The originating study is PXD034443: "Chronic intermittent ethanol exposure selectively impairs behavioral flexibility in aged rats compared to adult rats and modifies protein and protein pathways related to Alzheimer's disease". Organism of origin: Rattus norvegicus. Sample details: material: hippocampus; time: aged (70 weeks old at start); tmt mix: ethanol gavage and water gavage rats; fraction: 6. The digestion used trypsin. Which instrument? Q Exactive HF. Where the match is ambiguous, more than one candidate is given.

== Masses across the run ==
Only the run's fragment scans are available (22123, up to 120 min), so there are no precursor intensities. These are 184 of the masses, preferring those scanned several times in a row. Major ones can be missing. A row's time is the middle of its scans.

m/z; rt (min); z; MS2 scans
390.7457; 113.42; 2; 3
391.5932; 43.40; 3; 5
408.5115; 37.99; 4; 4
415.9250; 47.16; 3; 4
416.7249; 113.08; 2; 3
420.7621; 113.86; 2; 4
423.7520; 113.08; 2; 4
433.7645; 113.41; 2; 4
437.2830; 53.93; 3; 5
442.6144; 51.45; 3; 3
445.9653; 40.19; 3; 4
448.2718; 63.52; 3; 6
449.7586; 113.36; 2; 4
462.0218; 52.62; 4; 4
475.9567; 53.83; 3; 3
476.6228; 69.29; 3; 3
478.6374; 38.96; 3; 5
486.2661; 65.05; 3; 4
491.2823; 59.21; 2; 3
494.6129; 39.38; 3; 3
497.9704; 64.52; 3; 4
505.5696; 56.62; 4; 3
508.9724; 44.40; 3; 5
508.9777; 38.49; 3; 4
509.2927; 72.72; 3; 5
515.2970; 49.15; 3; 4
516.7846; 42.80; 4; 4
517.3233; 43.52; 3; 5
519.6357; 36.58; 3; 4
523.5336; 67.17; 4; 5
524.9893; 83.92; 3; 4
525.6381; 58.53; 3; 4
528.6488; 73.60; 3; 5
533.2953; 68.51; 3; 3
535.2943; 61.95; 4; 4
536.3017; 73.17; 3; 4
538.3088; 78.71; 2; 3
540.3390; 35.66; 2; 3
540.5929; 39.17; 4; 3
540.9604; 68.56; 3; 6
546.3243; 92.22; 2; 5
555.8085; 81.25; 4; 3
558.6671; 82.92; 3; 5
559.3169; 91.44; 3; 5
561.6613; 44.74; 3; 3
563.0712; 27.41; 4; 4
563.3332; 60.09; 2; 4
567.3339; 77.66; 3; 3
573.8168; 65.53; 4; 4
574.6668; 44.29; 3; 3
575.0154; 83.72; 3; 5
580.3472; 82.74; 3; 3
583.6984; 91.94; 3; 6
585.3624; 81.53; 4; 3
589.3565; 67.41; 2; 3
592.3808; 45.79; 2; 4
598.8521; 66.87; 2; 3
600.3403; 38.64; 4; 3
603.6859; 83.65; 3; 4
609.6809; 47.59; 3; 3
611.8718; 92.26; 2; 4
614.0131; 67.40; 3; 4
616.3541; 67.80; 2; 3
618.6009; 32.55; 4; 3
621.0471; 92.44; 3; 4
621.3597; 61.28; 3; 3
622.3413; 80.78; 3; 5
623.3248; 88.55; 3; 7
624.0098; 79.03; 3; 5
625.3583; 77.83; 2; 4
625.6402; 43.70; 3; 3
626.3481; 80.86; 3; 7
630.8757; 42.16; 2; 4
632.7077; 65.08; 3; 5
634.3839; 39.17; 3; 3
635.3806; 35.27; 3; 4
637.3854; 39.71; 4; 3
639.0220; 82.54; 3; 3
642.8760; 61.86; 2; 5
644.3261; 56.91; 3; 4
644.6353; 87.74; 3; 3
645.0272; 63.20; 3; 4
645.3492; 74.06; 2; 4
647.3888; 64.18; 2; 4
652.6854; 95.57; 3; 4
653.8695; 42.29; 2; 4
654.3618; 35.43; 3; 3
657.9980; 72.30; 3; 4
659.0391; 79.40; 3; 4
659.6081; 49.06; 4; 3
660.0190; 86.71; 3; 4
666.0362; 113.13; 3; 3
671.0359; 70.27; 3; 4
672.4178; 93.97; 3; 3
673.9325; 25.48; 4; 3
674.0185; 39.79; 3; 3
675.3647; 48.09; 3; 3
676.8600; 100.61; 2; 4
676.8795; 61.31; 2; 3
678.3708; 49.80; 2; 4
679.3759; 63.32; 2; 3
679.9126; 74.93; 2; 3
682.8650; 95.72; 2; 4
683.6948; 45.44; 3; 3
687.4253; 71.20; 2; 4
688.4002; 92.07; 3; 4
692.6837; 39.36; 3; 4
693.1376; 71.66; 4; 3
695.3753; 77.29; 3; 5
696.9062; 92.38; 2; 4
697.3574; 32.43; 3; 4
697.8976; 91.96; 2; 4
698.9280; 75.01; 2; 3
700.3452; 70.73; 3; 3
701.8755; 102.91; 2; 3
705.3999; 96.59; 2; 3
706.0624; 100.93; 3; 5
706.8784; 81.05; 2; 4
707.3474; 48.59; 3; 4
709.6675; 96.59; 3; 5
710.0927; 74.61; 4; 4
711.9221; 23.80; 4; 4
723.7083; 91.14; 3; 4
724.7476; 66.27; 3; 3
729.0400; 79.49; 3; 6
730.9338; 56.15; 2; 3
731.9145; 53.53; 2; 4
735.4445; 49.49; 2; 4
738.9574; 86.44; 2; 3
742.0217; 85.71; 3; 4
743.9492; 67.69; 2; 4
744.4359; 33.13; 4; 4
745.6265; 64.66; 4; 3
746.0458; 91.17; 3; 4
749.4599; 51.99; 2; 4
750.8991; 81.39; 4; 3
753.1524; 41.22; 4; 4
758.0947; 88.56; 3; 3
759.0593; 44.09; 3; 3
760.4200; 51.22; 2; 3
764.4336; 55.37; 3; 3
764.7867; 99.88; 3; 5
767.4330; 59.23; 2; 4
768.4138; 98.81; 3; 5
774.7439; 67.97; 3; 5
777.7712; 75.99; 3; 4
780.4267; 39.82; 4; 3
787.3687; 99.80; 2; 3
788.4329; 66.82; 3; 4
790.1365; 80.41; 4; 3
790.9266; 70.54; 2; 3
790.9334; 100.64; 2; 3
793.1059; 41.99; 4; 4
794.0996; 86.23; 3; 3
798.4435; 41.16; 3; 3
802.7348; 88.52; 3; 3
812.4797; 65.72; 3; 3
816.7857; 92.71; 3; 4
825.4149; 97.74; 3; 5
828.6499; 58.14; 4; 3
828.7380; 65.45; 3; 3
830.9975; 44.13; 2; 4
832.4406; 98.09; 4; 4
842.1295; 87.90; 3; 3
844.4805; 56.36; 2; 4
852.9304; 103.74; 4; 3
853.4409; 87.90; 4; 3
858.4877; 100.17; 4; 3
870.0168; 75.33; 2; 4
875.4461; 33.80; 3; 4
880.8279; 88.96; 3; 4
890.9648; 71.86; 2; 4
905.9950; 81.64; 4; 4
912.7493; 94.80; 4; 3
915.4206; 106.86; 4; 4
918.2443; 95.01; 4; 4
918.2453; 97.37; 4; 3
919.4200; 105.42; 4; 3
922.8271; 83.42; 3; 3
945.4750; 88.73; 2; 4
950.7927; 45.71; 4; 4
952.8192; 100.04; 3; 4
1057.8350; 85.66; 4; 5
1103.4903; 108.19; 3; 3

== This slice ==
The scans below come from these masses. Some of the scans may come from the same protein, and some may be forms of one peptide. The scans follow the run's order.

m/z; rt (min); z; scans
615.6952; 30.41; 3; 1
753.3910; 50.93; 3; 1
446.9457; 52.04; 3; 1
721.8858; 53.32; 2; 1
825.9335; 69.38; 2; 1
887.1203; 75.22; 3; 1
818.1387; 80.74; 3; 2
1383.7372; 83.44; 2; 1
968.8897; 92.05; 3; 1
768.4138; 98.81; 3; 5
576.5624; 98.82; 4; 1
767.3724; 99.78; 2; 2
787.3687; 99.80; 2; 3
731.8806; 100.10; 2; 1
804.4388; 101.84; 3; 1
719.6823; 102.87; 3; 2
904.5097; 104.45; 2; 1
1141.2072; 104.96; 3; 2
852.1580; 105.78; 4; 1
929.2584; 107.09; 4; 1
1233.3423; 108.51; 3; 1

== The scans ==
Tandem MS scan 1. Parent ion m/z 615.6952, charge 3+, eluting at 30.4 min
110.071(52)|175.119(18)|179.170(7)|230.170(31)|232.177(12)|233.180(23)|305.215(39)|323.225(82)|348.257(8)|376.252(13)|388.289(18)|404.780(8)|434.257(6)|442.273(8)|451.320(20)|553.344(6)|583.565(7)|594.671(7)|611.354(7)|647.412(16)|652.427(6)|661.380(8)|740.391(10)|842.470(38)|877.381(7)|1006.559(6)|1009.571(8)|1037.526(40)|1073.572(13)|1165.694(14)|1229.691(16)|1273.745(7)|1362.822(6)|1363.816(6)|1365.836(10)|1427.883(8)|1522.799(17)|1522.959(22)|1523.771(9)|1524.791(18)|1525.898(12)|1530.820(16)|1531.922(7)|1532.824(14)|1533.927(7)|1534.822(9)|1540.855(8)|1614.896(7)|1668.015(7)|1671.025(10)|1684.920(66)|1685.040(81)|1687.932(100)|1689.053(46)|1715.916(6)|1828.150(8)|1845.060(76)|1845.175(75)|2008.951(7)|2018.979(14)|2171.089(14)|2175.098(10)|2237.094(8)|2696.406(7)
Sequences that fit:
1) [TMTpro]-AK[TMTpro]PAEEC[Carbamidomethyl]K[TMTpro] (0.90)
Source protein: Membrane-associated guanylate kinase, WW and PDZ domain-containing protein 2 (Magi2, O88382)
Interpreted peaks: 451.320 -> y1+ | 611.354 -> y2+ | 740.391 -> y3+ | 1037.526 -> y6+ | 376.252 -> b1+ | 404.780 -> b2++ | 553.344 -> b5++ | 348.257 -> a1+ | 1845.060 -> prec+ | 305.215 -> intact tag

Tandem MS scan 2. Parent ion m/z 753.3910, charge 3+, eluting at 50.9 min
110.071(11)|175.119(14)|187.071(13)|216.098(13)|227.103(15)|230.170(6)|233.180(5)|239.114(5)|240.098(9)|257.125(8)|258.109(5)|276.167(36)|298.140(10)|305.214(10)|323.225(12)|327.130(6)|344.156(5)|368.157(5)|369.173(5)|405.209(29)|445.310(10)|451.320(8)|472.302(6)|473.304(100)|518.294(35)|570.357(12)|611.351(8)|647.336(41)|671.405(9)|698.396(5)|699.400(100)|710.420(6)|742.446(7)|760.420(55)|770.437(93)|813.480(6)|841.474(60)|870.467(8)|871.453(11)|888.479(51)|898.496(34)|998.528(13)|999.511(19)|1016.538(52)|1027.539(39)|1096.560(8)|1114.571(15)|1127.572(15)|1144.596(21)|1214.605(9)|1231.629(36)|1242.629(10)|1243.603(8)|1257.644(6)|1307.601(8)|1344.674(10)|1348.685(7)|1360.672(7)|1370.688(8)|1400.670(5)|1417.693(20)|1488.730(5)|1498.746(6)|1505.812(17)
Sequences that fit:
1) [TMTpro]-PAPEAAGESQQQLEIETR (0.99)
Source protein: Signal transducer and activator of transcription (Stat2, Q5XI26)
Interpreted peaks: 175.119 -> y1+ | 276.167 -> y2+ | 405.209 -> y3+ | 518.294 -> y4+ | 647.336 -> y5+ | 760.420 -> y6+ | 888.479 -> y7+ | 1016.538 -> y8+ | 1144.596 -> y9+ | 1231.629 -> y10+ | 1360.672 -> y11+ | 1417.693 -> y12+ | 1488.730 -> y13+ | 473.304 -> b2+ | 570.357 -> b3+ | 699.400 -> b4+ | 770.437 -> b5+ | 841.474 -> b6+ | 898.496 -> b7+ | 1027.539 -> b8+ | 1114.571 -> b9+ | 1242.629 -> b10+ | 1370.688 -> b11+ | 1498.746 -> b12+ | 870.467 -> y7-H2O+ | 871.453 -> y7-NH3+ | 998.528 -> y8-H2O+ | 999.511 -> y8-NH3+ | 1127.572 -> y9-NH3+ | 1214.605 -> y10-NH3+ | 1400.670 -> y12-NH3+ | 1096.560 -> b9-H2O+ | 445.310 -> a2+ | 671.405 -> a4+ | 742.446 -> a5+ | 813.480 -> a6+ | 187.071 -> GE internal | 216.098 -> SQ internal | 227.103 -> PE internal | 240.098 -> AGE-H2O internal | 257.125 -> QQ internal | 258.109 -> AGE internal | 298.140 -> APE internal | 344.156 -> SQQ internal | 305.214 -> intact tag

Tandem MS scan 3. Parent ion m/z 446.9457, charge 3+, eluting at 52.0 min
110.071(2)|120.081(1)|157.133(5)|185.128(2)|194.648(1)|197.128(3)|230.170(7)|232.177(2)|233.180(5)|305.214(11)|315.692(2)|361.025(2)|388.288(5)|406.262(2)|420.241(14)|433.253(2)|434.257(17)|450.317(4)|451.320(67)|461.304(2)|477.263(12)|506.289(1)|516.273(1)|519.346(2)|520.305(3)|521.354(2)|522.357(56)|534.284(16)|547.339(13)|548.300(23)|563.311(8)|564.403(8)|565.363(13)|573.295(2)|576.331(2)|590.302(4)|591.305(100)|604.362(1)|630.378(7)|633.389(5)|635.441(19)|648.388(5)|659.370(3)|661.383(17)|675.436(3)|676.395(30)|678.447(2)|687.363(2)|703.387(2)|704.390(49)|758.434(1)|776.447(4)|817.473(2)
Sequences that fit:
1) [TMTpro]-DNGLLAK[TMTpro] (0.90)
Interpreted peaks: 451.320 -> y1+ | 522.357 -> y2+ | 635.441 -> y3+ | 420.241 -> b1+ | 534.284 -> b2+ | 591.305 -> b3+ | 704.390 -> b4+ | 817.473 -> b5+ | 516.273 -> b2-H2O+ | 573.295 -> b3-H2O+ | 687.363 -> b4-NH3+ | 506.289 -> a2+ | 563.311 -> a3+ | 676.395 -> a4+ | 157.133 -> LA-CO internal | 185.128 -> LA internal | 305.214 -> intact tag

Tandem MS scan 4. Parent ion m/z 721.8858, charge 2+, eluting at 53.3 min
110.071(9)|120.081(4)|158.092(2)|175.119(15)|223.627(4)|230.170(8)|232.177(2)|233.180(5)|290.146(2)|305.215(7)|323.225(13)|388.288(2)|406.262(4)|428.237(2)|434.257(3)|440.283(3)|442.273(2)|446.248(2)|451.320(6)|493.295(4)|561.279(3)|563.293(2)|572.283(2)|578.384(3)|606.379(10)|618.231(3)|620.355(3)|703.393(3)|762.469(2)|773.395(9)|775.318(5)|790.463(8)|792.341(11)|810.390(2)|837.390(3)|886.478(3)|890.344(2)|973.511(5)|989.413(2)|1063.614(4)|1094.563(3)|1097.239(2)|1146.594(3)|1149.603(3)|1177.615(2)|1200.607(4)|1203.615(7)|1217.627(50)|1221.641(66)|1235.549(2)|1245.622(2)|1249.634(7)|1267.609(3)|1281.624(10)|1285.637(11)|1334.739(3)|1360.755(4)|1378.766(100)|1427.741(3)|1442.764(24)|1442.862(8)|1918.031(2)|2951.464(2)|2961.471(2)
Sequences that fit:
1) [TMTpro]-TSLPSPM[Oxidation]FSR (0.90)
Source protein: Oxysterol-binding protein-related protein 1 (Osbpl1a, Q8K4M9)
Interpreted peaks: 175.119 -> y1+ | 837.390 -> y7+ | 406.262 -> b1+ | 493.295 -> b2+ | 606.379 -> b3+ | 790.463 -> b5+ | 158.092 -> y1-NH3+ | 773.395 -> y7-CH4SO+ | 886.478 -> y8-CH4SO+ | 973.511 -> y9-CH4SO+ | 578.384 -> a3+ | 762.469 -> a5+ | 1442.764 -> prec+ | 120.081 -> immonium F | 305.215 -> intact tag

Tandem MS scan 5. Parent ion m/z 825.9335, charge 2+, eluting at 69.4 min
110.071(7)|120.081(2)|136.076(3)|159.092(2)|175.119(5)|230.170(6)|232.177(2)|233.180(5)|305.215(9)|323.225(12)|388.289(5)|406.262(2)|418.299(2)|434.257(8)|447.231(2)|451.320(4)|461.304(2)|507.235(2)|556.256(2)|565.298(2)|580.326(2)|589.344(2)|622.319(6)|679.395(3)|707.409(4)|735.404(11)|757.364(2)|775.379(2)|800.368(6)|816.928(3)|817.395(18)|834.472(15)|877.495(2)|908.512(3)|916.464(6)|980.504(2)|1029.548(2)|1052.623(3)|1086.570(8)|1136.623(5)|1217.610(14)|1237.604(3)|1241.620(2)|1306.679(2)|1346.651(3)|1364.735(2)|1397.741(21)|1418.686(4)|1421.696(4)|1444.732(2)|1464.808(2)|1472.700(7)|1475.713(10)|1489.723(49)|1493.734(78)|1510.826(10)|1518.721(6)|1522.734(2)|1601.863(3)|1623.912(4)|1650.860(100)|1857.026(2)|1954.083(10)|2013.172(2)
Sequences that fit:
1) [TMTpro]-EMGIVPSWGGASR (0.99)
Source protein: Ethylmalonyl-CoA decarboxylase (Echdc1, Q6AYG5)
Interpreted peaks: 175.119 -> y1+ | 447.231 -> y5+ | 817.395 -> y8+ | 916.464 -> y9+ | 1029.548 -> y10+ | 1086.570 -> y11+ | 1217.610 -> y12+ | 434.257 -> b1+ | 565.298 -> b2+ | 622.319 -> b3+ | 735.404 -> b4+ | 834.472 -> b5+ | 800.368 -> y8-NH3+ | 406.262 -> a1+ | 707.409 -> a4+ | 816.928 -> prec-H2O++ | 1650.860 -> prec+ | 556.256 -> PSWGGA internal | 159.092 -> immonium W | 305.215 -> intact tag

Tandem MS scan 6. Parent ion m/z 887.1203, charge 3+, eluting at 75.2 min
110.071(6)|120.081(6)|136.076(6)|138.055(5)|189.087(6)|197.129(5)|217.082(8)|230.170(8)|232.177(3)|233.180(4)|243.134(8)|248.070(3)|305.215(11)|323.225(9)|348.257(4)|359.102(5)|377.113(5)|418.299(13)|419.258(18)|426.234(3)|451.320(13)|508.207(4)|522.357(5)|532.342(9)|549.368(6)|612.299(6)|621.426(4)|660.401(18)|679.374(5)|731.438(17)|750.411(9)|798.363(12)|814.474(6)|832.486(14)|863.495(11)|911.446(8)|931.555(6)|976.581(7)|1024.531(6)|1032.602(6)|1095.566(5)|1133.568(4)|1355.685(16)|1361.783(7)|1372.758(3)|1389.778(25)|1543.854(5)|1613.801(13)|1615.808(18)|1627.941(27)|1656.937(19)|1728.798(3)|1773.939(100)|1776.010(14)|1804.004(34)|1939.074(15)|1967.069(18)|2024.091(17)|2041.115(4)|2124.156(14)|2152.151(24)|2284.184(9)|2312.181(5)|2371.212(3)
Sequences that fit:
1) [TMTpro]-LNQATVTSNRPGLFYGQC[Carbamidomethyl]SEI (0.99)
Source protein: Cytochrome c oxidase subunit 2 (Mt-co2, P00406)
Interpreted peaks: 508.207 -> y4+ | 1728.798 -> y15+ | 418.299 -> b1+ | 532.342 -> b2+ | 660.401 -> b3+ | 731.438 -> b4+ | 832.486 -> b5+ | 931.555 -> b6+ | 1032.602 -> b7+ | 1389.778 -> b10+ | 1543.854 -> b12+ | 1656.937 -> b13+ | 1804.004 -> b14+ | 1967.069 -> b15+ | 2024.091 -> b16+ | 2152.151 -> b17+ | 2312.181 -> b18+ | 243.134 -> y2-H2O+ | 814.474 -> b5-H2O+ | 1372.758 -> b10-NH3+ | 1361.783 -> a10+ | 1776.010 -> a14+ | 1939.074 -> a15+ | 2124.156 -> a17+ | 2284.184 -> a18+ | 359.102 -> C[Carbamidomethyl]SE-H2O internal | 377.113 -> C[Carbamidomethyl]SE internal | 120.081 -> immonium F | 136.076 -> immonium Y | 305.215 -> intact tag

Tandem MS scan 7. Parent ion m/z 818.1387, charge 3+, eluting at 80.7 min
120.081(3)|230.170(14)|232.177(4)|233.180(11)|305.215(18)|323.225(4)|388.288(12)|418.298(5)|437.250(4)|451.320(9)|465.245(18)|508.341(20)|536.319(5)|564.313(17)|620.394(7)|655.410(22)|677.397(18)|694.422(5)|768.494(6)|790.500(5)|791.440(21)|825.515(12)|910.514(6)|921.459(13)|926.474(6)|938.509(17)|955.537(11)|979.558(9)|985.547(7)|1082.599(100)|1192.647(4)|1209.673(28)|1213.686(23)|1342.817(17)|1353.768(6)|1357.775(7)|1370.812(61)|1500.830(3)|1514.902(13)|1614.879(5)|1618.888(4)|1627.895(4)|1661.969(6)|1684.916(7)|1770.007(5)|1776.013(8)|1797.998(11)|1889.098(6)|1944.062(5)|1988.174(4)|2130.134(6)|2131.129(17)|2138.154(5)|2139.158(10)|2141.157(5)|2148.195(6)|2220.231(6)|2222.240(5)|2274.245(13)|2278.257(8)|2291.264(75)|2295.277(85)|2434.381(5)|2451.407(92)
Sequences that fit:
1) [TMTpro]-C[Carbamidomethyl]VLNFK[TMTpro]PC[Carbamidomethyl]GLFGK[TMTpro] (0.99)
Source protein: Oxysterol-binding protein-related protein 1 (Osbpl1a, Q8K4M9)
Interpreted peaks: 451.320 -> y1+ | 508.341 -> y2+ | 655.410 -> y3+ | 768.494 -> y4+ | 825.515 -> y5+ | 985.547 -> y6+ | 1082.599 -> y7+ | 1514.902 -> y8+ | 1661.969 -> y9+ | 1776.013 -> y10+ | 1889.098 -> y11+ | 1988.174 -> y12+ | 465.245 -> b1+ | 564.313 -> b2+ | 677.397 -> b3+ | 791.440 -> b4+ | 938.509 -> b5+ | 1370.812 -> b6+ | 1627.895 -> b8+ | 1684.916 -> b9+ | 1797.998 -> b10+ | 437.250 -> a1+ | 536.319 -> a2+ | 910.514 -> a5+ | 1342.817 -> a6+ | 1770.007 -> a10+ | 694.422 -> NFK[TMTpro] internal | 120.081 -> immonium F | 305.215 -> intact tag

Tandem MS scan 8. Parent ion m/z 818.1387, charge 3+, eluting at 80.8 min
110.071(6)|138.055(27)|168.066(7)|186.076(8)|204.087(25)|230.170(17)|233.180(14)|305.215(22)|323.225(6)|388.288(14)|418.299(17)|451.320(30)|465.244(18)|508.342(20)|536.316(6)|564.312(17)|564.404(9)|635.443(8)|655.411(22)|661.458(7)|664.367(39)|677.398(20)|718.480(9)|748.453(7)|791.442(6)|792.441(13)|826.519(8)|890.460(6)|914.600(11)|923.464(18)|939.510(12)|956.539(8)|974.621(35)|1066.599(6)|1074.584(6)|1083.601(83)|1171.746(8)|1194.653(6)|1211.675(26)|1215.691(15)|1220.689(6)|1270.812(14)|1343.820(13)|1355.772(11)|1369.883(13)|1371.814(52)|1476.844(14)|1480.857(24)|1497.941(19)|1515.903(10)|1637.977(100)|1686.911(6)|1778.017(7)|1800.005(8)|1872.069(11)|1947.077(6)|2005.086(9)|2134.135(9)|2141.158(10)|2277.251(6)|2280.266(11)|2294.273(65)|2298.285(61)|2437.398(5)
Same precursor as scan 7 and at about the same time. Shared peaks include scan 7's b1+, b2+, b3+, b4+, y1+, y2+ and y3+.
Sequences that fit:
1) [TMTpro]-C[Carbamidomethyl]VLNFK[TMTpro]PC[Carbamidomethyl]GLFGK[TMTpro] (0.90)
Source protein: Oxysterol-binding protein-related protein 1 (Osbpl1a, Q8K4M9)
Interpreted peaks: 451.320 -> y1+ | 508.342 -> y2+ | 655.411 -> y3+ | 465.244 -> b1+ | 564.312 -> b2+ | 677.398 -> b3+ | 791.442 -> b4+ | 1872.069 -> y11-NH3+ | 536.316 -> a2+ | 305.215 -> intact tag

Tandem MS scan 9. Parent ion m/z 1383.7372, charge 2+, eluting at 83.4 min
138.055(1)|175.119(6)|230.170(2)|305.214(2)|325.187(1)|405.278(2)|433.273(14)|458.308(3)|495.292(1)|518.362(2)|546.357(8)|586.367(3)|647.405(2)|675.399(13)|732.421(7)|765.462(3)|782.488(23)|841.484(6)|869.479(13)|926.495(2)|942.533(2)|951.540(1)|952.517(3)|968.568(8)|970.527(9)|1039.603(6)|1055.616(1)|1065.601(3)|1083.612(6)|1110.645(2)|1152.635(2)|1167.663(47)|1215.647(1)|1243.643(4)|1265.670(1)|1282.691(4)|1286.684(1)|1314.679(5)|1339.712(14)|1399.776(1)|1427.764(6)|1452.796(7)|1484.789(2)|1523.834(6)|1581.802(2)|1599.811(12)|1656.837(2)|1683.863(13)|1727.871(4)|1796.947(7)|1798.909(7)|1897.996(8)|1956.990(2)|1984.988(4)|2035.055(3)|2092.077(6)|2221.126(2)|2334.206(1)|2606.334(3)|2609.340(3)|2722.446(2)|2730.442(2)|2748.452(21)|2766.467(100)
Sequences that fit:
1) [TMTpro]-QIEGHTIC[Carbamidomethyl]ALGDGAAWPVQGLIR (0.99)
Source protein: NADH dehydrogenase [ubiquinone] flavoprotein 1, mitochondrial (Ndufv1, A0A8I6ALF5)
Interpreted peaks: 175.119 -> y1+ | 458.308 -> y4+ | 586.367 -> y5+ | 782.488 -> y7+ | 968.568 -> y8+ | 1039.603 -> y9+ | 1110.645 -> y10+ | 1167.663 -> y11+ | 1282.691 -> y12+ | 1339.712 -> y13+ | 1452.796 -> y14+ | 1523.834 -> y15+ | 1683.863 -> y16+ | 1796.947 -> y17+ | 1897.996 -> y18+ | 2035.055 -> y19+ | 2092.077 -> y20+ | 2221.126 -> y21+ | 2334.206 -> y22+ | 433.273 -> b1+ | 546.357 -> b2+ | 675.399 -> b3+ | 732.421 -> b4+ | 869.479 -> b5+ | 970.527 -> b6+ | 1083.612 -> b7+ | 1243.643 -> b8+ | 1314.679 -> b9+ | 1427.764 -> b10+ | 1484.789 -> b11+ | 1599.811 -> b12+ | 1656.837 -> b13+ | 1727.871 -> b14+ | 1798.909 -> b15+ | 1984.988 -> b16+ | 765.462 -> y7-NH3+ | 951.540 -> y8-NH3+ | 1265.670 -> y12-NH3+ | 952.517 -> b6-H2O+ | 1065.601 -> b7-H2O+ | 1581.802 -> b12-H2O+ | 405.278 -> a1+ | 518.362 -> a2+ | 647.405 -> a3+ | 841.484 -> a5+ | 942.533 -> a6+ | 1055.616 -> a7+ | 1215.647 -> a8+ | 1286.684 -> a9+ | 1399.776 -> a10+ | 1956.990 -> a16+ | 2766.467 -> prec+ | 325.187 -> PVQ internal | 495.292 -> PVQGL internal | 305.214 -> intact tag

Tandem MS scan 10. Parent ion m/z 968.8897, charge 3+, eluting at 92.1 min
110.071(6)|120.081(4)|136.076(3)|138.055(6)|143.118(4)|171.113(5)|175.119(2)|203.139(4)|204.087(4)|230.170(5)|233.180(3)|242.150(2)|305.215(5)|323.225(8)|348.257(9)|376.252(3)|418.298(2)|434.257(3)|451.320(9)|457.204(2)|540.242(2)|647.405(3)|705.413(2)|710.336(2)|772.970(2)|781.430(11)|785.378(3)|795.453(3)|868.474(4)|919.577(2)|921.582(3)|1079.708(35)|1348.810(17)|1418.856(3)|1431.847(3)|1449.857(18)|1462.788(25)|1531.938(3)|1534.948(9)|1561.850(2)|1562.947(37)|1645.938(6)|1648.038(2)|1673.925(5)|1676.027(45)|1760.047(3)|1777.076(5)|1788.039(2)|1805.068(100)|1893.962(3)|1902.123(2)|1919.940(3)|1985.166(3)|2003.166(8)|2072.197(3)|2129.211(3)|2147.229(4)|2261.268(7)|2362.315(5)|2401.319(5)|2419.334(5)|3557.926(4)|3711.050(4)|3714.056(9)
Sequences that fit:
1) [TMTpro]-AGTLK[TMTpro]PGDTIIEPTSGNTGIGLAL (0.99)
Source protein: Cystathionine beta-synthase (Cbs, P32232)
Interpreted peaks: 203.139 -> y2+ | 376.252 -> b1+ | 647.405 -> b4+ | 1079.708 -> b5+ | 1348.810 -> b8+ | 1449.857 -> b9+ | 1562.947 -> b10+ | 1676.027 -> b11+ | 1805.068 -> b12+ | 1902.123 -> b13+ | 2003.166 -> b14+ | 2147.229 -> b16+ | 2261.268 -> b17+ | 2362.315 -> b18+ | 2419.334 -> b19+ | 1431.847 -> b9-H2O+ | 772.970 -> b10-H2O++ | 1788.039 -> b12-NH3+ | 1985.166 -> b14-H2O+ | 2072.197 -> b15-H2O+ | 2129.211 -> b16-H2O+ | 2401.319 -> b19-H2O+ | 348.257 -> a1+ | 1534.948 -> a10+ | 1648.038 -> a11+ | 1777.076 -> a12+ | 143.118 -> GI-CO internal | 171.113 -> GI internal | 242.150 -> GLA internal | 457.204 -> PTSGN internal | 305.215 -> intact tag

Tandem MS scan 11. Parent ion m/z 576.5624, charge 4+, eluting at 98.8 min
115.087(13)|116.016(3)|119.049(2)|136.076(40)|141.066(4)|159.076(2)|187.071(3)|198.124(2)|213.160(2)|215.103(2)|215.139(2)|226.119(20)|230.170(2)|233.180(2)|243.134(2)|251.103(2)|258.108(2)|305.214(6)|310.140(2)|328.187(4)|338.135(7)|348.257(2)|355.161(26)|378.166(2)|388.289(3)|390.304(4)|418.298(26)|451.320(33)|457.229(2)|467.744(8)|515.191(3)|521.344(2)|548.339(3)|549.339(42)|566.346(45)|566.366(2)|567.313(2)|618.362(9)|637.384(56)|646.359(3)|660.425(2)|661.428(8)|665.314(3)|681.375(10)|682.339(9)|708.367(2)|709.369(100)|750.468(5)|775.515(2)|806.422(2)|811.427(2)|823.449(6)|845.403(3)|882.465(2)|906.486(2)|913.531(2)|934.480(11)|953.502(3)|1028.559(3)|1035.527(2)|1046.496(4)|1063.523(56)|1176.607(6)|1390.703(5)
Sequences that fit:
1) [TMTpro]-LMC[Carbamidomethyl]PQEIVDYIADK[TMTpro] (0.99)
Source protein: Acyl carrier protein (Ndufab1, A6I8V9)
Interpreted peaks: 451.320 -> y1+ | 566.346 -> y2+ | 637.384 -> y3+ | 750.468 -> y4+ | 913.531 -> y5+ | 1028.559 -> y6+ | 418.298 -> b1+ | 549.339 -> b2+ | 709.369 -> b3+ | 806.422 -> b4+ | 934.480 -> b5+ | 1063.523 -> b6+ | 1176.607 -> b7+ | 1390.703 -> b9+ | 548.339 -> y2-H2O+ | 1046.496 -> b6-NH3+ | 390.304 -> a1+ | 521.344 -> a2+ | 681.375 -> a3+ | 906.486 -> a5+ | 1035.527 -> a6+ | 159.076 -> AD-CO internal | 187.071 -> AD internal | 198.124 -> PQ-CO internal | 213.160 -> IV internal | 215.103 -> VD internal | 215.139 -> EI-CO internal | 226.119 -> PQ internal | 243.134 -> EI internal | 258.108 -> QE internal | 328.187 -> IVD internal | 355.161 -> PQE internal | 378.166 -> VDY internal | 457.229 -> EIVD internal | 515.191 -> C[Carbamidomethyl]PQE internal | 567.313 -> PQEIV internal | 682.339 -> PQEIVD internal | 136.076 -> immonium Y | 305.214 -> intact tag

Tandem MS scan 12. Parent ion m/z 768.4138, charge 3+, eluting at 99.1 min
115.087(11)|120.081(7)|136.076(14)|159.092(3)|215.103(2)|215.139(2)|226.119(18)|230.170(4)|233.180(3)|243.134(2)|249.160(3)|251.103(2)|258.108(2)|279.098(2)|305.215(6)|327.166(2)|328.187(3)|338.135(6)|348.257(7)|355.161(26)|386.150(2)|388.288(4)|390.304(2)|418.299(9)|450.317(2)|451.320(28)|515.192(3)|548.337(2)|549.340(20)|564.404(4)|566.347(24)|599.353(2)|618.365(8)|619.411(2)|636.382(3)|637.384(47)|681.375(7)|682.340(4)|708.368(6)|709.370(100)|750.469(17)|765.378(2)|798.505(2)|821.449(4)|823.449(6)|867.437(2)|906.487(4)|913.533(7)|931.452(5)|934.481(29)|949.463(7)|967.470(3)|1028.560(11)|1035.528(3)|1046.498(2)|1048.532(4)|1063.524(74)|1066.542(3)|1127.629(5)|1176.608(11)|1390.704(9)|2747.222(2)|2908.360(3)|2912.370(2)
Same neutral mass as scan 11, in a different charge state and at about the same time. Shared peaks include that scan's b7+, b9+, y1+, y2+, y3+, y4+, y5+ and y6+.
Sequences that fit:
1) [TMTpro]-LMC[Carbamidomethyl]PQEIVDYIADK[TMTpro] (0.99)
Source protein: Acyl carrier protein (Ndufab1, A6I8V9)
Interpreted peaks: 451.320 -> y1+ | 566.347 -> y2+ | 637.384 -> y3+ | 750.469 -> y4+ | 913.533 -> y5+ | 1028.560 -> y6+ | 1127.629 -> y7+ | 418.299 -> b1+ | 549.340 -> b2+ | 709.370 -> b3+ | 934.481 -> b5+ | 1063.524 -> b6+ | 1176.608 -> b7+ | 1390.704 -> b9+ | 548.337 -> y2-H2O+ | 1046.498 -> b6-NH3+ | 390.304 -> a1+ | 681.375 -> a3+ | 906.487 -> a5+ | 1035.528 -> a6+ | 215.103 -> VD internal | 215.139 -> EI-CO internal | 226.119 -> PQ internal | 243.134 -> EI internal | 251.103 -> DY-CO internal | 258.108 -> QE internal | 279.098 -> DY internal | 328.187 -> IVD internal | 355.161 -> PQE internal | 386.150 -> C[Carbamidomethyl]PQ internal | 515.192 -> C[Carbamidomethyl]PQE internal | 682.340 -> PQEIVD internal | 136.076 -> immonium Y | 305.215 -> intact tag

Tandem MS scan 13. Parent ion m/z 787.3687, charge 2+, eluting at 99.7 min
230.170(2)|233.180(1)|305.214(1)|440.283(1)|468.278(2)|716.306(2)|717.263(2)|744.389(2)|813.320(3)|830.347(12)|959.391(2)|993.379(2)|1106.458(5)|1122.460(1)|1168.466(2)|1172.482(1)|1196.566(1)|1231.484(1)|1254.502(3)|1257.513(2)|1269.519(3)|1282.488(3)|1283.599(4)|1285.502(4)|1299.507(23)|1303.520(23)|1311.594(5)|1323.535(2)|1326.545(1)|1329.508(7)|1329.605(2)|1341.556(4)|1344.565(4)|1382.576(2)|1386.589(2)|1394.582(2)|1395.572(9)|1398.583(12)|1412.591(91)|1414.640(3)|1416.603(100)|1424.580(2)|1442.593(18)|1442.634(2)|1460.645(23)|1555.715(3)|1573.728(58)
Sequences that fit: unassigned

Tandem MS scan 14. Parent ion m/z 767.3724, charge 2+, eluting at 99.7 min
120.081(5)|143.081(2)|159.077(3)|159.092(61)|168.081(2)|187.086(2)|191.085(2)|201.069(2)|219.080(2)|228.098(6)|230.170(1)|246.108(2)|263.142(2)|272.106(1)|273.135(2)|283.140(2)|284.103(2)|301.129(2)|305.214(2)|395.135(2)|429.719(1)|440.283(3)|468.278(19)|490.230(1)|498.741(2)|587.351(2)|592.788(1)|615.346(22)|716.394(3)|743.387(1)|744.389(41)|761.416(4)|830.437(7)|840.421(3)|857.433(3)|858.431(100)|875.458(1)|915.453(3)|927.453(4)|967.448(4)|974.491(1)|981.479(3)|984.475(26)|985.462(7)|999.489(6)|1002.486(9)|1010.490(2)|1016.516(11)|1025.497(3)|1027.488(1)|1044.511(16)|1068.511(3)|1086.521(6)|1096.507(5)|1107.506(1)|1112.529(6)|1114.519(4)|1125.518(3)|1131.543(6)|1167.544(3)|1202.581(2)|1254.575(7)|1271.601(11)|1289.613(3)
Sequences that fit:
1) [TMTpro]-YFENWSAS[Dehydrated]MI (0.80)
Source protein: Cytochrome c oxidase subunit 2 (Mt-co2, P00406), if the peptide is right
Interpreted peaks: 263.142 -> y2+ | 490.230 -> y5+ | 468.278 -> b1+ | 615.346 -> b2+ | 744.389 -> b3+ | 858.431 -> b4+ | 1044.511 -> b5+ | 1131.543 -> b6+ | 1202.581 -> b7+ | 1271.601 -> b8+ | 840.421 -> b4-H2O+ | 1027.488 -> b5-NH3+ | 1114.519 -> b6-NH3+ | 1254.575 -> b8-NH3+ | 440.283 -> a1+ | 587.351 -> a2+ | 716.394 -> a3+ | 830.437 -> a4+ | 1016.516 -> a5+ | 159.077 -> SA internal | 201.069 -> S[Dehydrated]M internal | 228.098 -> SAS[Dehydrated] internal | 272.106 -> AS[Dehydrated]M internal | 273.135 -> NW-CO internal | 301.129 -> NW internal | 120.081 -> immonium F | 159.092 -> immonium W | 305.214 -> intact tag

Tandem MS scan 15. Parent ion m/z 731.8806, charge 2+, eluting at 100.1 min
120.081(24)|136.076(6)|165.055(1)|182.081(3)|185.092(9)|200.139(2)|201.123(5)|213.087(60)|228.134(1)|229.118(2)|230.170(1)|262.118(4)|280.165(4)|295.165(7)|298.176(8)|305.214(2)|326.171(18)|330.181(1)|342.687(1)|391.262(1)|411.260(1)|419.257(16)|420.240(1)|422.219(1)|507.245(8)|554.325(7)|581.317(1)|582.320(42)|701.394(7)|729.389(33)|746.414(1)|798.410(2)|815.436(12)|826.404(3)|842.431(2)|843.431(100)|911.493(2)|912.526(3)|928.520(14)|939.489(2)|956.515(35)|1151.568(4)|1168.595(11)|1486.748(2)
Sequences that fit:
1) [TMTpro]-NYFNLPDIY (0.99)
Source protein: Oxysterol-binding protein-related protein 1 (Osbpl1a, Q8K4M9)
Interpreted peaks: 182.081 -> y1+ | 295.165 -> y2+ | 507.245 -> y4+ | 419.257 -> b1+ | 582.320 -> b2+ | 729.389 -> b3+ | 843.431 -> b4+ | 956.515 -> b5+ | 1168.595 -> b7+ | 826.404 -> b4-NH3+ | 939.489 -> b5-NH3+ | 1151.568 -> b7-NH3+ | 391.262 -> a1+ | 554.325 -> a2+ | 701.394 -> a3+ | 815.436 -> a4+ | 928.520 -> a5+ | 185.092 -> PD-CO internal | 200.139 -> NL-CO internal | 201.123 -> DI-CO internal | 213.087 -> PD internal | 228.134 -> NL internal | 229.118 -> DI internal | 262.118 -> FN internal | 326.171 -> LPD internal | 120.081 -> immonium F | 136.076 -> immonium Y | 305.214 -> intact tag

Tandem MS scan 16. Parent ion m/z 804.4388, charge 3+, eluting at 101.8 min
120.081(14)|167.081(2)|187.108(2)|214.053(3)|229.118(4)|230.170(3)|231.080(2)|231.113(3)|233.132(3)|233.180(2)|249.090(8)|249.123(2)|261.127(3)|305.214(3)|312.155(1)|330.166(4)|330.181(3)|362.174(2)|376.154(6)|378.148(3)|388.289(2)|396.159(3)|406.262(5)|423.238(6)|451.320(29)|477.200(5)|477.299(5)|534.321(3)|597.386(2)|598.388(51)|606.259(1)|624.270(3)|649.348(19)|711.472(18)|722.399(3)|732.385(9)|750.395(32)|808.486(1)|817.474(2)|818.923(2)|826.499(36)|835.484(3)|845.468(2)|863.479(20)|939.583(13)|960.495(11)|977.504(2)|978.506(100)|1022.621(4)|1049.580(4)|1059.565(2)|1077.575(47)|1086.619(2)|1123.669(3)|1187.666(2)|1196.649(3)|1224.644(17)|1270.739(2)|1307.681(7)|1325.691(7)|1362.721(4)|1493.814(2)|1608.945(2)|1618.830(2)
Sequences that fit:
1) [TMTpro]-TAGDTLDVFTM[Oxidation]IDIFK[TMTpro] (0.99)
Source protein: Neuronal membrane glycoprotein M6-a (Gpm6a, Q812E9)
Interpreted peaks: 451.320 -> y1+ | 598.388 -> y2+ | 711.472 -> y3+ | 826.499 -> y4+ | 939.583 -> y5+ | 1086.619 -> y6+ | 1187.666 -> y7+ | 406.262 -> b1+ | 477.299 -> b2+ | 534.321 -> b3+ | 649.348 -> b4+ | 750.395 -> b5+ | 863.479 -> b6+ | 978.506 -> b7+ | 1077.575 -> b8+ | 1224.644 -> b9+ | 1325.691 -> b10+ | 808.486 -> y4-H2O+ | 1022.621 -> y6-CH4SO+ | 1123.669 -> y7-CH4SO+ | 1270.739 -> y8-CH4SO+ | 732.385 -> b5-H2O+ | 845.468 -> b6-H2O+ | 960.495 -> b7-H2O+ | 1059.565 -> b8-H2O+ | 1307.681 -> b10-H2O+ | 722.399 -> a5+ | 835.484 -> a6+ | 1049.580 -> a8+ | 1196.649 -> a9+ | 229.118 -> LD internal | 231.080 -> TM[Oxidation]-H2O internal | 231.113 -> FT-H2O internal | 233.132 -> M[Oxidation]I-CO internal | 249.090 -> TM[Oxidation] internal | 249.123 -> FT internal | 261.127 -> M[Oxidation]I internal | 312.155 -> DTL-H2O internal | 330.166 -> DTL internal | 362.174 -> TM[Oxidation]I internal | 376.154 -> M[Oxidation]ID internal | 378.148 -> FTM[Oxidation]-H2O internal | 396.159 -> FTM[Oxidation] internal | 477.200 -> TM[Oxidation]ID internal | 120.081 -> immonium F | 305.214 -> intact tag

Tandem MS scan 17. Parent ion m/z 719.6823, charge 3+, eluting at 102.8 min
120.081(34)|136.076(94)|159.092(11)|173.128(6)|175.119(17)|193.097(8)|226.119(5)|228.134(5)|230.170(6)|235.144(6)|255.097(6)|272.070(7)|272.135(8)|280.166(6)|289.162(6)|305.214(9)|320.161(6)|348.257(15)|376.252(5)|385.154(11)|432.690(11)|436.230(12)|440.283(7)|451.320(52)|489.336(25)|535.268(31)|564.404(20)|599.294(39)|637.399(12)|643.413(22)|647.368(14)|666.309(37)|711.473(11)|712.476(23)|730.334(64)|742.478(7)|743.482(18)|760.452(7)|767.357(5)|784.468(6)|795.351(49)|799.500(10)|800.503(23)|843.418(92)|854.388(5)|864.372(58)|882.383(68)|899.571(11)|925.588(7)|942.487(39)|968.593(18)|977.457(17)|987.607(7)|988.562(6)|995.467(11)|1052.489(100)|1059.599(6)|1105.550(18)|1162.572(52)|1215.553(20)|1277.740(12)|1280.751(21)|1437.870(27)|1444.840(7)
Sequences that fit:
1) [TMTpro]-DDMESLGYVLMYFNR (0.99)
Source protein: Casein kinase I isoform alpha (Csnk1a1, P97633)
Interpreted peaks: 175.119 -> y1+ | 289.162 -> y2+ | 436.230 -> y3+ | 599.294 -> y4+ | 730.334 -> y5+ | 843.418 -> y6+ | 942.487 -> y7+ | 1105.550 -> y8+ | 1162.572 -> y9+ | 535.268 -> b2+ | 666.309 -> b3+ | 795.351 -> b4+ | 882.383 -> b5+ | 995.467 -> b6+ | 1052.489 -> b7+ | 1215.553 -> b8+ | 272.135 -> y2-NH3+ | 864.372 -> b5-H2O+ | 977.457 -> b6-H2O+ | 767.357 -> a4+ | 854.388 -> a5+ | 320.161 -> GYV internal | 120.081 -> immonium F | 136.076 -> immonium Y | 305.214 -> intact tag

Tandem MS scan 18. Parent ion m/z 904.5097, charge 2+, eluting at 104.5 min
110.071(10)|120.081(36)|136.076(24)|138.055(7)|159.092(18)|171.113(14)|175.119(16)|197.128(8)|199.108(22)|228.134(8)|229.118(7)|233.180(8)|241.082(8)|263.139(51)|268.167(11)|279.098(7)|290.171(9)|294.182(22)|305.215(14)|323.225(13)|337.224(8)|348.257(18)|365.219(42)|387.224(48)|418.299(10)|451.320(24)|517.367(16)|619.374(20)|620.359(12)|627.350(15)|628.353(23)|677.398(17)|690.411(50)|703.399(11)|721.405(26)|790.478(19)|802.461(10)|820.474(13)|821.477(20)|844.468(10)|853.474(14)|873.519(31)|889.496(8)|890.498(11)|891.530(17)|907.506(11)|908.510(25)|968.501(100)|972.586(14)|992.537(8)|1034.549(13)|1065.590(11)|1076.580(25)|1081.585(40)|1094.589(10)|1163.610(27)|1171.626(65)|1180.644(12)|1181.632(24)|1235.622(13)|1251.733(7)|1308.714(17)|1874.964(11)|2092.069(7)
Sequences that fit:
1) [TMTpro]-SNLAYDIVQLPTGL (0.99)
Source protein: Heat shock 70 kDa protein 4 (Hspa4, O88600)
Interpreted peaks: 290.171 -> y3+ | 387.224 -> y4+ | 619.374 -> b3+ | 690.411 -> b4+ | 853.474 -> b5+ | 968.501 -> b6+ | 1081.585 -> b7+ | 1180.644 -> b8+ | 1308.714 -> b9+ | 171.113 -> y2-H2O+ | 1171.626 -> y11-H2O+ | 136.076 -> immonium Y | 305.215 -> intact tag

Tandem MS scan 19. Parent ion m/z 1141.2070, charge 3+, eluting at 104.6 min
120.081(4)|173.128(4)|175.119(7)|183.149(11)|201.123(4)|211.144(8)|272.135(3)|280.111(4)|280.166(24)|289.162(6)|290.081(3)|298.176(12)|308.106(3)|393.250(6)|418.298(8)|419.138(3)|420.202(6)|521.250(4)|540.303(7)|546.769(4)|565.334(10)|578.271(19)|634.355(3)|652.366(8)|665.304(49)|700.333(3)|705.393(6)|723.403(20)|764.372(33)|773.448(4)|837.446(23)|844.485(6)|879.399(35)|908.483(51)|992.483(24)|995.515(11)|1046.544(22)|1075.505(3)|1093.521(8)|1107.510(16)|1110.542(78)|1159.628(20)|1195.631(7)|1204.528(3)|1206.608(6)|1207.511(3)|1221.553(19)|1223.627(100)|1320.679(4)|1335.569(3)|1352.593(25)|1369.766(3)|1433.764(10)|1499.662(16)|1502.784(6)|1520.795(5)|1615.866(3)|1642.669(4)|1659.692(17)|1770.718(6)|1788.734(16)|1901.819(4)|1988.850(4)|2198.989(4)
Sequences that fit:
1) [TMTpro]-LM[Oxidation]SANASDLPLSIEC[Carbamidomethyl]FMNDIDVSGTMNR (0.99)
Source protein: Heat shock 70 kDa protein 4 (Hspa4, O88600)
Interpreted peaks: 175.119 -> y1+ | 289.162 -> y2+ | 420.202 -> y3+ | 521.250 -> y4+ | 578.271 -> y5+ | 665.304 -> y6+ | 764.372 -> y7+ | 879.399 -> y8+ | 992.483 -> y9+ | 1107.510 -> y10+ | 1221.553 -> y11+ | 1352.593 -> y12+ | 1499.662 -> y13+ | 1659.692 -> y14+ | 1788.734 -> y15+ | 1901.819 -> y16+ | 1988.850 -> y17+ | 2198.989 -> y19+ | 418.298 -> b1+ | 565.334 -> b2+ | 652.366 -> b3+ | 723.403 -> b4+ | 837.446 -> b5+ | 908.483 -> b6+ | 995.515 -> b7+ | 1110.542 -> b8+ | 1223.627 -> b9+ | 1320.679 -> b10+ | 1433.764 -> b11+ | 1520.795 -> b12+ | 272.135 -> y2-NH3+ | 1204.528 -> y11-NH3+ | 1335.569 -> y12-NH3+ | 1642.669 -> y14-NH3+ | 1770.718 -> y15-H2O+ | 634.355 -> b3-H2O+ | 705.393 -> b4-H2O+ | 773.448 -> b5-CH4SO+ | 844.485 -> b6-CH4SO+ | 1046.544 -> b8-CH4SO+ | 1093.521 -> b8-NH3+ | 1159.628 -> b9-CH4SO+ | 1206.608 -> b9-NH3+ | 1369.766 -> b11-CH4SO+ | 1502.784 -> b12-H2O+ | 1615.866 -> b13-H2O+ | 1195.631 -> a9+ | 173.128 -> LS-CO internal | 183.149 -> LP-CO internal | 201.123 -> LS internal | 211.144 -> LP internal | 280.111 -> C[Carbamidomethyl]F-CO internal | 280.166 -> PLS-H2O internal | 290.081 -> EC[Carbamidomethyl] internal | 298.176 -> PLS internal | 308.106 -> C[Carbamidomethyl]F internal | 540.303 -> PLSIE internal | 700.333 -> PLSIEC[Carbamidomethyl] internal | 120.081 -> immonium F

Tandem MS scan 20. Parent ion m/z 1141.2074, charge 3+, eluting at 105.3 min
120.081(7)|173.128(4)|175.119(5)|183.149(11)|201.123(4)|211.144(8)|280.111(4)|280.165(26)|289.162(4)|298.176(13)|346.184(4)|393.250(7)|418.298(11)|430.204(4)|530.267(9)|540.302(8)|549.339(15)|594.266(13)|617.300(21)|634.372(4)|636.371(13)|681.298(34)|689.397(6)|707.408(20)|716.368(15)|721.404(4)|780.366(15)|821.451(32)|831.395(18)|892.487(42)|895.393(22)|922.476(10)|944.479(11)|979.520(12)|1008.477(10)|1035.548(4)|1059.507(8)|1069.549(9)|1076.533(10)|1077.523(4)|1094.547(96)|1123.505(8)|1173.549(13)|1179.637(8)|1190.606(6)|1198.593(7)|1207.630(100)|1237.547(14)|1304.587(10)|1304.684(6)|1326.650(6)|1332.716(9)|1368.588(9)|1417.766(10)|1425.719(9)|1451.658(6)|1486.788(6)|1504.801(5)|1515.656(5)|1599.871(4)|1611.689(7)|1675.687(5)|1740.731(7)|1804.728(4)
The same precursor as scan 19. A modification may sit on another residue here, which would move the fragments between the two sites. Recurring here: that scan's b1+, y1+ and y2+.
Sequences that fit:
1) [TMTpro]-LMSANASDLPLSIEC[Carbamidomethyl]FMNDIDVSGTM[Oxidation]NR (0.99)
Source protein: Heat shock 70 kDa protein 4 (Hspa4, O88600)
Interpreted peaks: 175.119 -> y1+ | 289.162 -> y2+ | 594.266 -> y5+ | 681.298 -> y6+ | 780.366 -> y7+ | 895.393 -> y8+ | 1008.477 -> y9+ | 1123.505 -> y10+ | 1237.547 -> y11+ | 1368.588 -> y12+ | 1515.656 -> y13+ | 1675.687 -> y14+ | 1804.728 -> y15+ | 418.298 -> b1+ | 549.339 -> b2+ | 636.371 -> b3+ | 707.408 -> b4+ | 821.451 -> b5+ | 892.487 -> b6+ | 979.520 -> b7+ | 1094.547 -> b8+ | 1207.630 -> b9+ | 1304.684 -> b10+ | 1417.766 -> b11+ | 1504.801 -> b12+ | 530.267 -> y5-CH4SO+ | 617.300 -> y6-CH4SO+ | 716.368 -> y7-CH4SO+ | 831.395 -> y8-CH4SO+ | 944.479 -> y9-CH4SO+ | 1059.507 -> y10-CH4SO+ | 1173.549 -> y11-CH4SO+ | 1304.587 -> y12-CH4SO+ | 1451.658 -> y13-CH4SO+ | 1611.689 -> y14-CH4SO+ | 1740.731 -> y15-CH4SO+ | 689.397 -> b4-H2O+ | 1076.533 -> b8-H2O+ | 1077.523 -> b8-NH3+ | 1190.606 -> b9-NH3+ | 1486.788 -> b12-H2O+ | 1599.871 -> b13-H2O+ | 1179.637 -> a9+ | 173.128 -> LS-CO internal | 183.149 -> LP-CO internal | 201.123 -> LS internal | 211.144 -> LP internal | 280.165 -> PLS-H2O internal | 298.176 -> PLS internal | 540.302 -> PLSIE internal | 120.081 -> immonium F

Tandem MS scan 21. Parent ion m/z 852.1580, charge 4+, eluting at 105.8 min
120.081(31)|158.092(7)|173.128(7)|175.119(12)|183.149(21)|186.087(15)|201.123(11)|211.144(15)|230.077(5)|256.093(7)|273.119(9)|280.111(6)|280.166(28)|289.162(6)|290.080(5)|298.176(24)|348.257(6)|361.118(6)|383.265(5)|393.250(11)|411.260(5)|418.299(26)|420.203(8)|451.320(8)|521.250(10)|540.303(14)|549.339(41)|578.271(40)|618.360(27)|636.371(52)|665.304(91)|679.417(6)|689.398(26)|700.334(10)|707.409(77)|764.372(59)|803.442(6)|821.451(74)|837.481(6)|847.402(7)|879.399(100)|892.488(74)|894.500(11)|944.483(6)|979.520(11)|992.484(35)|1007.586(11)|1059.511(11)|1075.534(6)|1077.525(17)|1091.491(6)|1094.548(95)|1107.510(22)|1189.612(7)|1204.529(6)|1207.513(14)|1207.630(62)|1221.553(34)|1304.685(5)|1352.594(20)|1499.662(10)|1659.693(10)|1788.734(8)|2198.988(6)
Compared with scan 19, this peptide measures about 16.00 Da lighter. Shared peaks include that scan's y9+, y10+, y11+, y12+, y13+, y14+, y15+ and y19+. Shifted by that mass: that scan's b2+ to 549.339, b3+ to 636.371, b4+ to 707.409, b5+ to 821.451, b6+ to 892.488.
Sequences that fit:
1) [TMTpro]-LMSANASDLPLSIEC[Carbamidomethyl]FMNDIDVSGTMNR (0.99)
Source protein: Heat shock 70 kDa protein 4 (Hspa4, O88600)
Interpreted peaks: 175.119 -> y1+ | 289.162 -> y2+ | 420.203 -> y3+ | 521.250 -> y4+ | 578.271 -> y5+ | 665.304 -> y6+ | 764.372 -> y7+ | 879.399 -> y8+ | 992.484 -> y9+ | 1107.510 -> y10+ | 1221.553 -> y11+ | 1352.594 -> y12+ | 1499.662 -> y13+ | 1659.693 -> y14+ | 1788.734 -> y15+ | 2198.988 -> y19+ | 418.299 -> b1+ | 549.339 -> b2+ | 636.371 -> b3+ | 707.409 -> b4+ | 821.451 -> b5+ | 892.488 -> b6+ | 979.520 -> b7+ | 1094.548 -> b8+ | 1207.630 -> b9+ | 1304.685 -> b10+ | 158.092 -> y1-NH3+ | 1204.529 -> y11-NH3+ | 1091.491 -> y19-NH3++ | 618.360 -> b3-H2O+ | 689.398 -> b4-H2O+ | 803.442 -> b5-H2O+ | 1077.525 -> b8-NH3+ | 1189.612 -> b9-H2O+ | 679.417 -> a4+ | 173.128 -> LS-CO internal | 183.149 -> LP-CO internal | 186.087 -> AN internal | 201.123 -> LS internal | 211.144 -> LP internal | 230.077 -> ND internal | 273.119 -> SAN internal | 280.166 -> PLS-H2O internal | 290.080 -> EC[Carbamidomethyl] internal | 298.176 -> PLS internal | 361.118 -> MND internal | 411.260 -> LPLS internal | 540.303 -> PLSIE internal | 700.334 -> PLSIEC[Carbamidomethyl] internal | 120.081 -> immonium F

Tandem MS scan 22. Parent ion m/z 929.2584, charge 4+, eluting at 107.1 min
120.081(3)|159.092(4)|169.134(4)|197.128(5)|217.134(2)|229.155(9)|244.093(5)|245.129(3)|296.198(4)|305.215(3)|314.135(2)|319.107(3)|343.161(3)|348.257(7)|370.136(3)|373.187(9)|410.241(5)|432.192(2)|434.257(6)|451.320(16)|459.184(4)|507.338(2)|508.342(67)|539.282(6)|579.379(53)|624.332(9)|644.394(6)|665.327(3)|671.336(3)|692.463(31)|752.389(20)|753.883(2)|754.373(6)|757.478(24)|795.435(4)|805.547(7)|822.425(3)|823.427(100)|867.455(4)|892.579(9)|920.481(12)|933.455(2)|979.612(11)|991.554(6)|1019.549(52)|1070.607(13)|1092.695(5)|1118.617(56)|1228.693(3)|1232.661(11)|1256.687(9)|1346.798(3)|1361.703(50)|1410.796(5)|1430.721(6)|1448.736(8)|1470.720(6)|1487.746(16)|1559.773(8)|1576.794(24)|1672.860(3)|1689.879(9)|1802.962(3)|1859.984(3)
Sequences that fit:
1) [TMTpro]-GFDQAPVVNESGAILGMVTLGNM[Oxidation]LSSLLAGK[TMTpro] (0.95)
Source protein: Cystathionine beta-synthase (Cbs, P32232)
Interpreted peaks: 451.320 -> y1+ | 508.342 -> y2+ | 579.379 -> y3+ | 692.463 -> y4+ | 805.547 -> y5+ | 892.579 -> y6+ | 979.612 -> y7+ | 1092.695 -> y8+ | 1410.796 -> y11+ | 624.332 -> b3+ | 752.389 -> b4+ | 823.427 -> b5+ | 920.481 -> b6+ | 1019.549 -> b7+ | 1118.617 -> b8+ | 1232.661 -> b9+ | 1361.703 -> b10+ | 1448.736 -> b11+ | 1576.794 -> b13+ | 1689.879 -> b14+ | 1802.962 -> b15+ | 1859.984 -> b16+ | 1346.798 -> y11-CH4SO+ | 1430.721 -> b11-H2O+ | 1487.746 -> b12-H2O+ | 1559.773 -> b13-NH3+ | 1672.860 -> b14-NH3+ | 795.435 -> a5+ | 991.554 -> a7+ | 169.134 -> PV-CO internal | 197.128 -> PV internal | 244.093 -> DQ internal | 296.198 -> PVV internal | 319.107 -> GNM[Oxidation] internal | 343.161 -> VNE internal | 410.241 -> PVVN internal | 432.192 -> LGNM[Oxidation] internal | 539.282 -> PVVNE internal | 120.081 -> immonium F | 305.215 -> intact tag

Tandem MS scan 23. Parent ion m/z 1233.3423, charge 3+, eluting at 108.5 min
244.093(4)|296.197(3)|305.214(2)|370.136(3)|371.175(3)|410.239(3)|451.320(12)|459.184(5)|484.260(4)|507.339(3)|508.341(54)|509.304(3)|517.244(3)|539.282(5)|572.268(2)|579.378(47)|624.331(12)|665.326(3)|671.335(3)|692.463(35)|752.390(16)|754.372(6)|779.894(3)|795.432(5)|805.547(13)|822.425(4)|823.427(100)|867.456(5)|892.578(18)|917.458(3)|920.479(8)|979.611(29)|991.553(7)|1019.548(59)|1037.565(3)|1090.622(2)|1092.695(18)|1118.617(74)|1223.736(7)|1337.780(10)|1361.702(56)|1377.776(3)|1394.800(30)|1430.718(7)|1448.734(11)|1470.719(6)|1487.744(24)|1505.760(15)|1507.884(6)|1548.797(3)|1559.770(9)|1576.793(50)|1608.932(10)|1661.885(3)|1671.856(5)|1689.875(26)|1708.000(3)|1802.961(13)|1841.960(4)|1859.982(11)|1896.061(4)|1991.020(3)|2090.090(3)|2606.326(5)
Compared with scan 22, the neutral mass is about 16.00 Da lighter. Recurring here: scan 22's y1+, y2+, y3+, y4+, y5+, y6+, y7+ and y8+. Moved by the same mass: that scan's y11+ to 1394.800.
Sequences that fit:
1) [TMTpro]-GFDQAPVVNESGAILGMVTLGNMLSSLLAGK[TMTpro] (0.99)
Source protein: Cystathionine beta-synthase (Cbs, P32232)
Interpreted peaks: 451.320 -> y1+ | 508.341 -> y2+ | 579.378 -> y3+ | 692.463 -> y4+ | 805.547 -> y5+ | 892.578 -> y6+ | 979.611 -> y7+ | 1092.695 -> y8+ | 1223.736 -> y9+ | 1337.780 -> y10+ | 1394.800 -> y11+ | 1507.884 -> y12+ | 1608.932 -> y13+ | 1708.000 -> y14+ | 1896.061 -> y16+ | 509.304 -> b2+ | 624.331 -> b3+ | 752.390 -> b4+ | 823.427 -> b5+ | 920.479 -> b6+ | 1019.548 -> b7+ | 1118.617 -> b8+ | 1361.702 -> b10+ | 1448.734 -> b11+ | 1505.760 -> b12+ | 1576.793 -> b13+ | 1689.875 -> b14+ | 1802.961 -> b15+ | 1859.982 -> b16+ | 1991.020 -> b17+ | 2090.090 -> b18+ | 2606.326 -> b23+ | 1377.776 -> y11-NH3+ | 1430.718 -> b11-H2O+ | 1487.744 -> b12-H2O+ | 1559.770 -> b13-NH3+ | 1671.856 -> b14-H2O+ | 1841.960 -> b16-H2O+ | 795.432 -> a5+ | 991.553 -> a7+ | 1090.622 -> a8+ | 1548.797 -> a13+ | 1661.885 -> a14+ | 244.093 -> DQ internal | 296.197 -> PVV internal | 410.239 -> PVVN internal | 539.282 -> PVVNE internal | 305.214 -> intact tag

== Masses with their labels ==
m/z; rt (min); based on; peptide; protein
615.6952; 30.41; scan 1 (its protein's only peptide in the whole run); [TMTpro]-AK[TMTpro]PAEEC[Carbamidomethyl]K[TMTpro]; Magi2 (rests on one peptide)
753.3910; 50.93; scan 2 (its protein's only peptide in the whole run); [TMTpro]-PAPEAAGESQQQLEIETR; Stat2 (rests on one peptide)
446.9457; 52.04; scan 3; [TMTpro]-DNGLLAK[TMTpro]; -
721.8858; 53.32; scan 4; [TMTpro]-TSLPSPM[Oxidation]FSR; Osbpl1a
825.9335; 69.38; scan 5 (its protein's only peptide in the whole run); [TMTpro]-EMGIVPSWGGASR; Echdc1 (rests on one peptide)
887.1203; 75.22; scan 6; [TMTpro]-LNQATVTSNRPGLFYGQC[Carbamidomethyl]SEI; Mt-co2
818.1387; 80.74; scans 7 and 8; [TMTpro]-C[Carbamidomethyl]VLNFK[TMTpro]PC[Carbamidomethyl]GLFGK[TMTpro]; Osbpl1a
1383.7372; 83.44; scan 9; [TMTpro]-QIEGHTIC[Carbamidomethyl]ALGDGAAWPVQGLIR; Ndufv1
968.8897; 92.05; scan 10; [TMTpro]-AGTLK[TMTpro]PGDTIIEPTSGNTGIGLAL; Cbs
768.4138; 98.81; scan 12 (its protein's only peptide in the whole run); [TMTpro]-LMC[Carbamidomethyl]PQEIVDYIADK[TMTpro]; Ndufab1 (rests on one peptide)
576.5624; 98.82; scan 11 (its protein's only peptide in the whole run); [TMTpro]-LMC[Carbamidomethyl]PQEIVDYIADK[TMTpro]; Ndufab1 (rests on one peptide)
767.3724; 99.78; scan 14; [TMTpro]-YFENWSAS[Dehydrated]MI (uncertain); Mt-co2, if the peptide is right
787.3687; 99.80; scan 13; unlabelled; -
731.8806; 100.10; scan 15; [TMTpro]-NYFNLPDIY; Osbpl1a
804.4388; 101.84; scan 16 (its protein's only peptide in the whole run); [TMTpro]-TAGDTLDVFTM[Oxidation]IDIFK[TMTpro]; Gpm6a (rests on one peptide)
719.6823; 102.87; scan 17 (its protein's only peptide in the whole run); [TMTpro]-DDMESLGYVLMYFNR; Csnk1a1 (rests on one peptide)
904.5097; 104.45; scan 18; [TMTpro]-SNLAYDIVQLPTGL; Hspa4
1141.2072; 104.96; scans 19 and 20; [TMTpro]-LM[Oxidation]SANASDLPLSIEC[Carbamidomethyl]FMNDIDVSGTMNR; Hspa4
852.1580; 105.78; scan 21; [TMTpro]-LMSANASDLPLSIEC[Carbamidomethyl]FMNDIDVSGTMNR; Hspa4
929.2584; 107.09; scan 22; [TMTpro]-GFDQAPVVNESGAILGMVTLGNM[Oxidation]LSSLLAGK[TMTpro]; Cbs
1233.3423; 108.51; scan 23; [TMTpro]-GFDQAPVVNESGAILGMVTLGNMLSSLLAGK[TMTpro]; Cbs

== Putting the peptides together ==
- Scans 4, 7, 8 and 15: 3 peptides of Oxysterol-binding protein-related protein 1 (Osbpl1a, Q8K4M9). These scans cover residues 535-544, 739-751 and 942-950 of its 950 residues.
- Scans 10, 22 and 23: 2 peptides of Cystathionine beta-synthase (Cbs, P32232). These scans cover residues 130-153 and 438-468 of its 561 residues.
- Scans 18, 19, 20 and 21: 2 peptides of Heat shock 70 kDa protein 4 (Hspa4, O88600). These scans cover residues 85-98 and 276-303 of its 840 residues.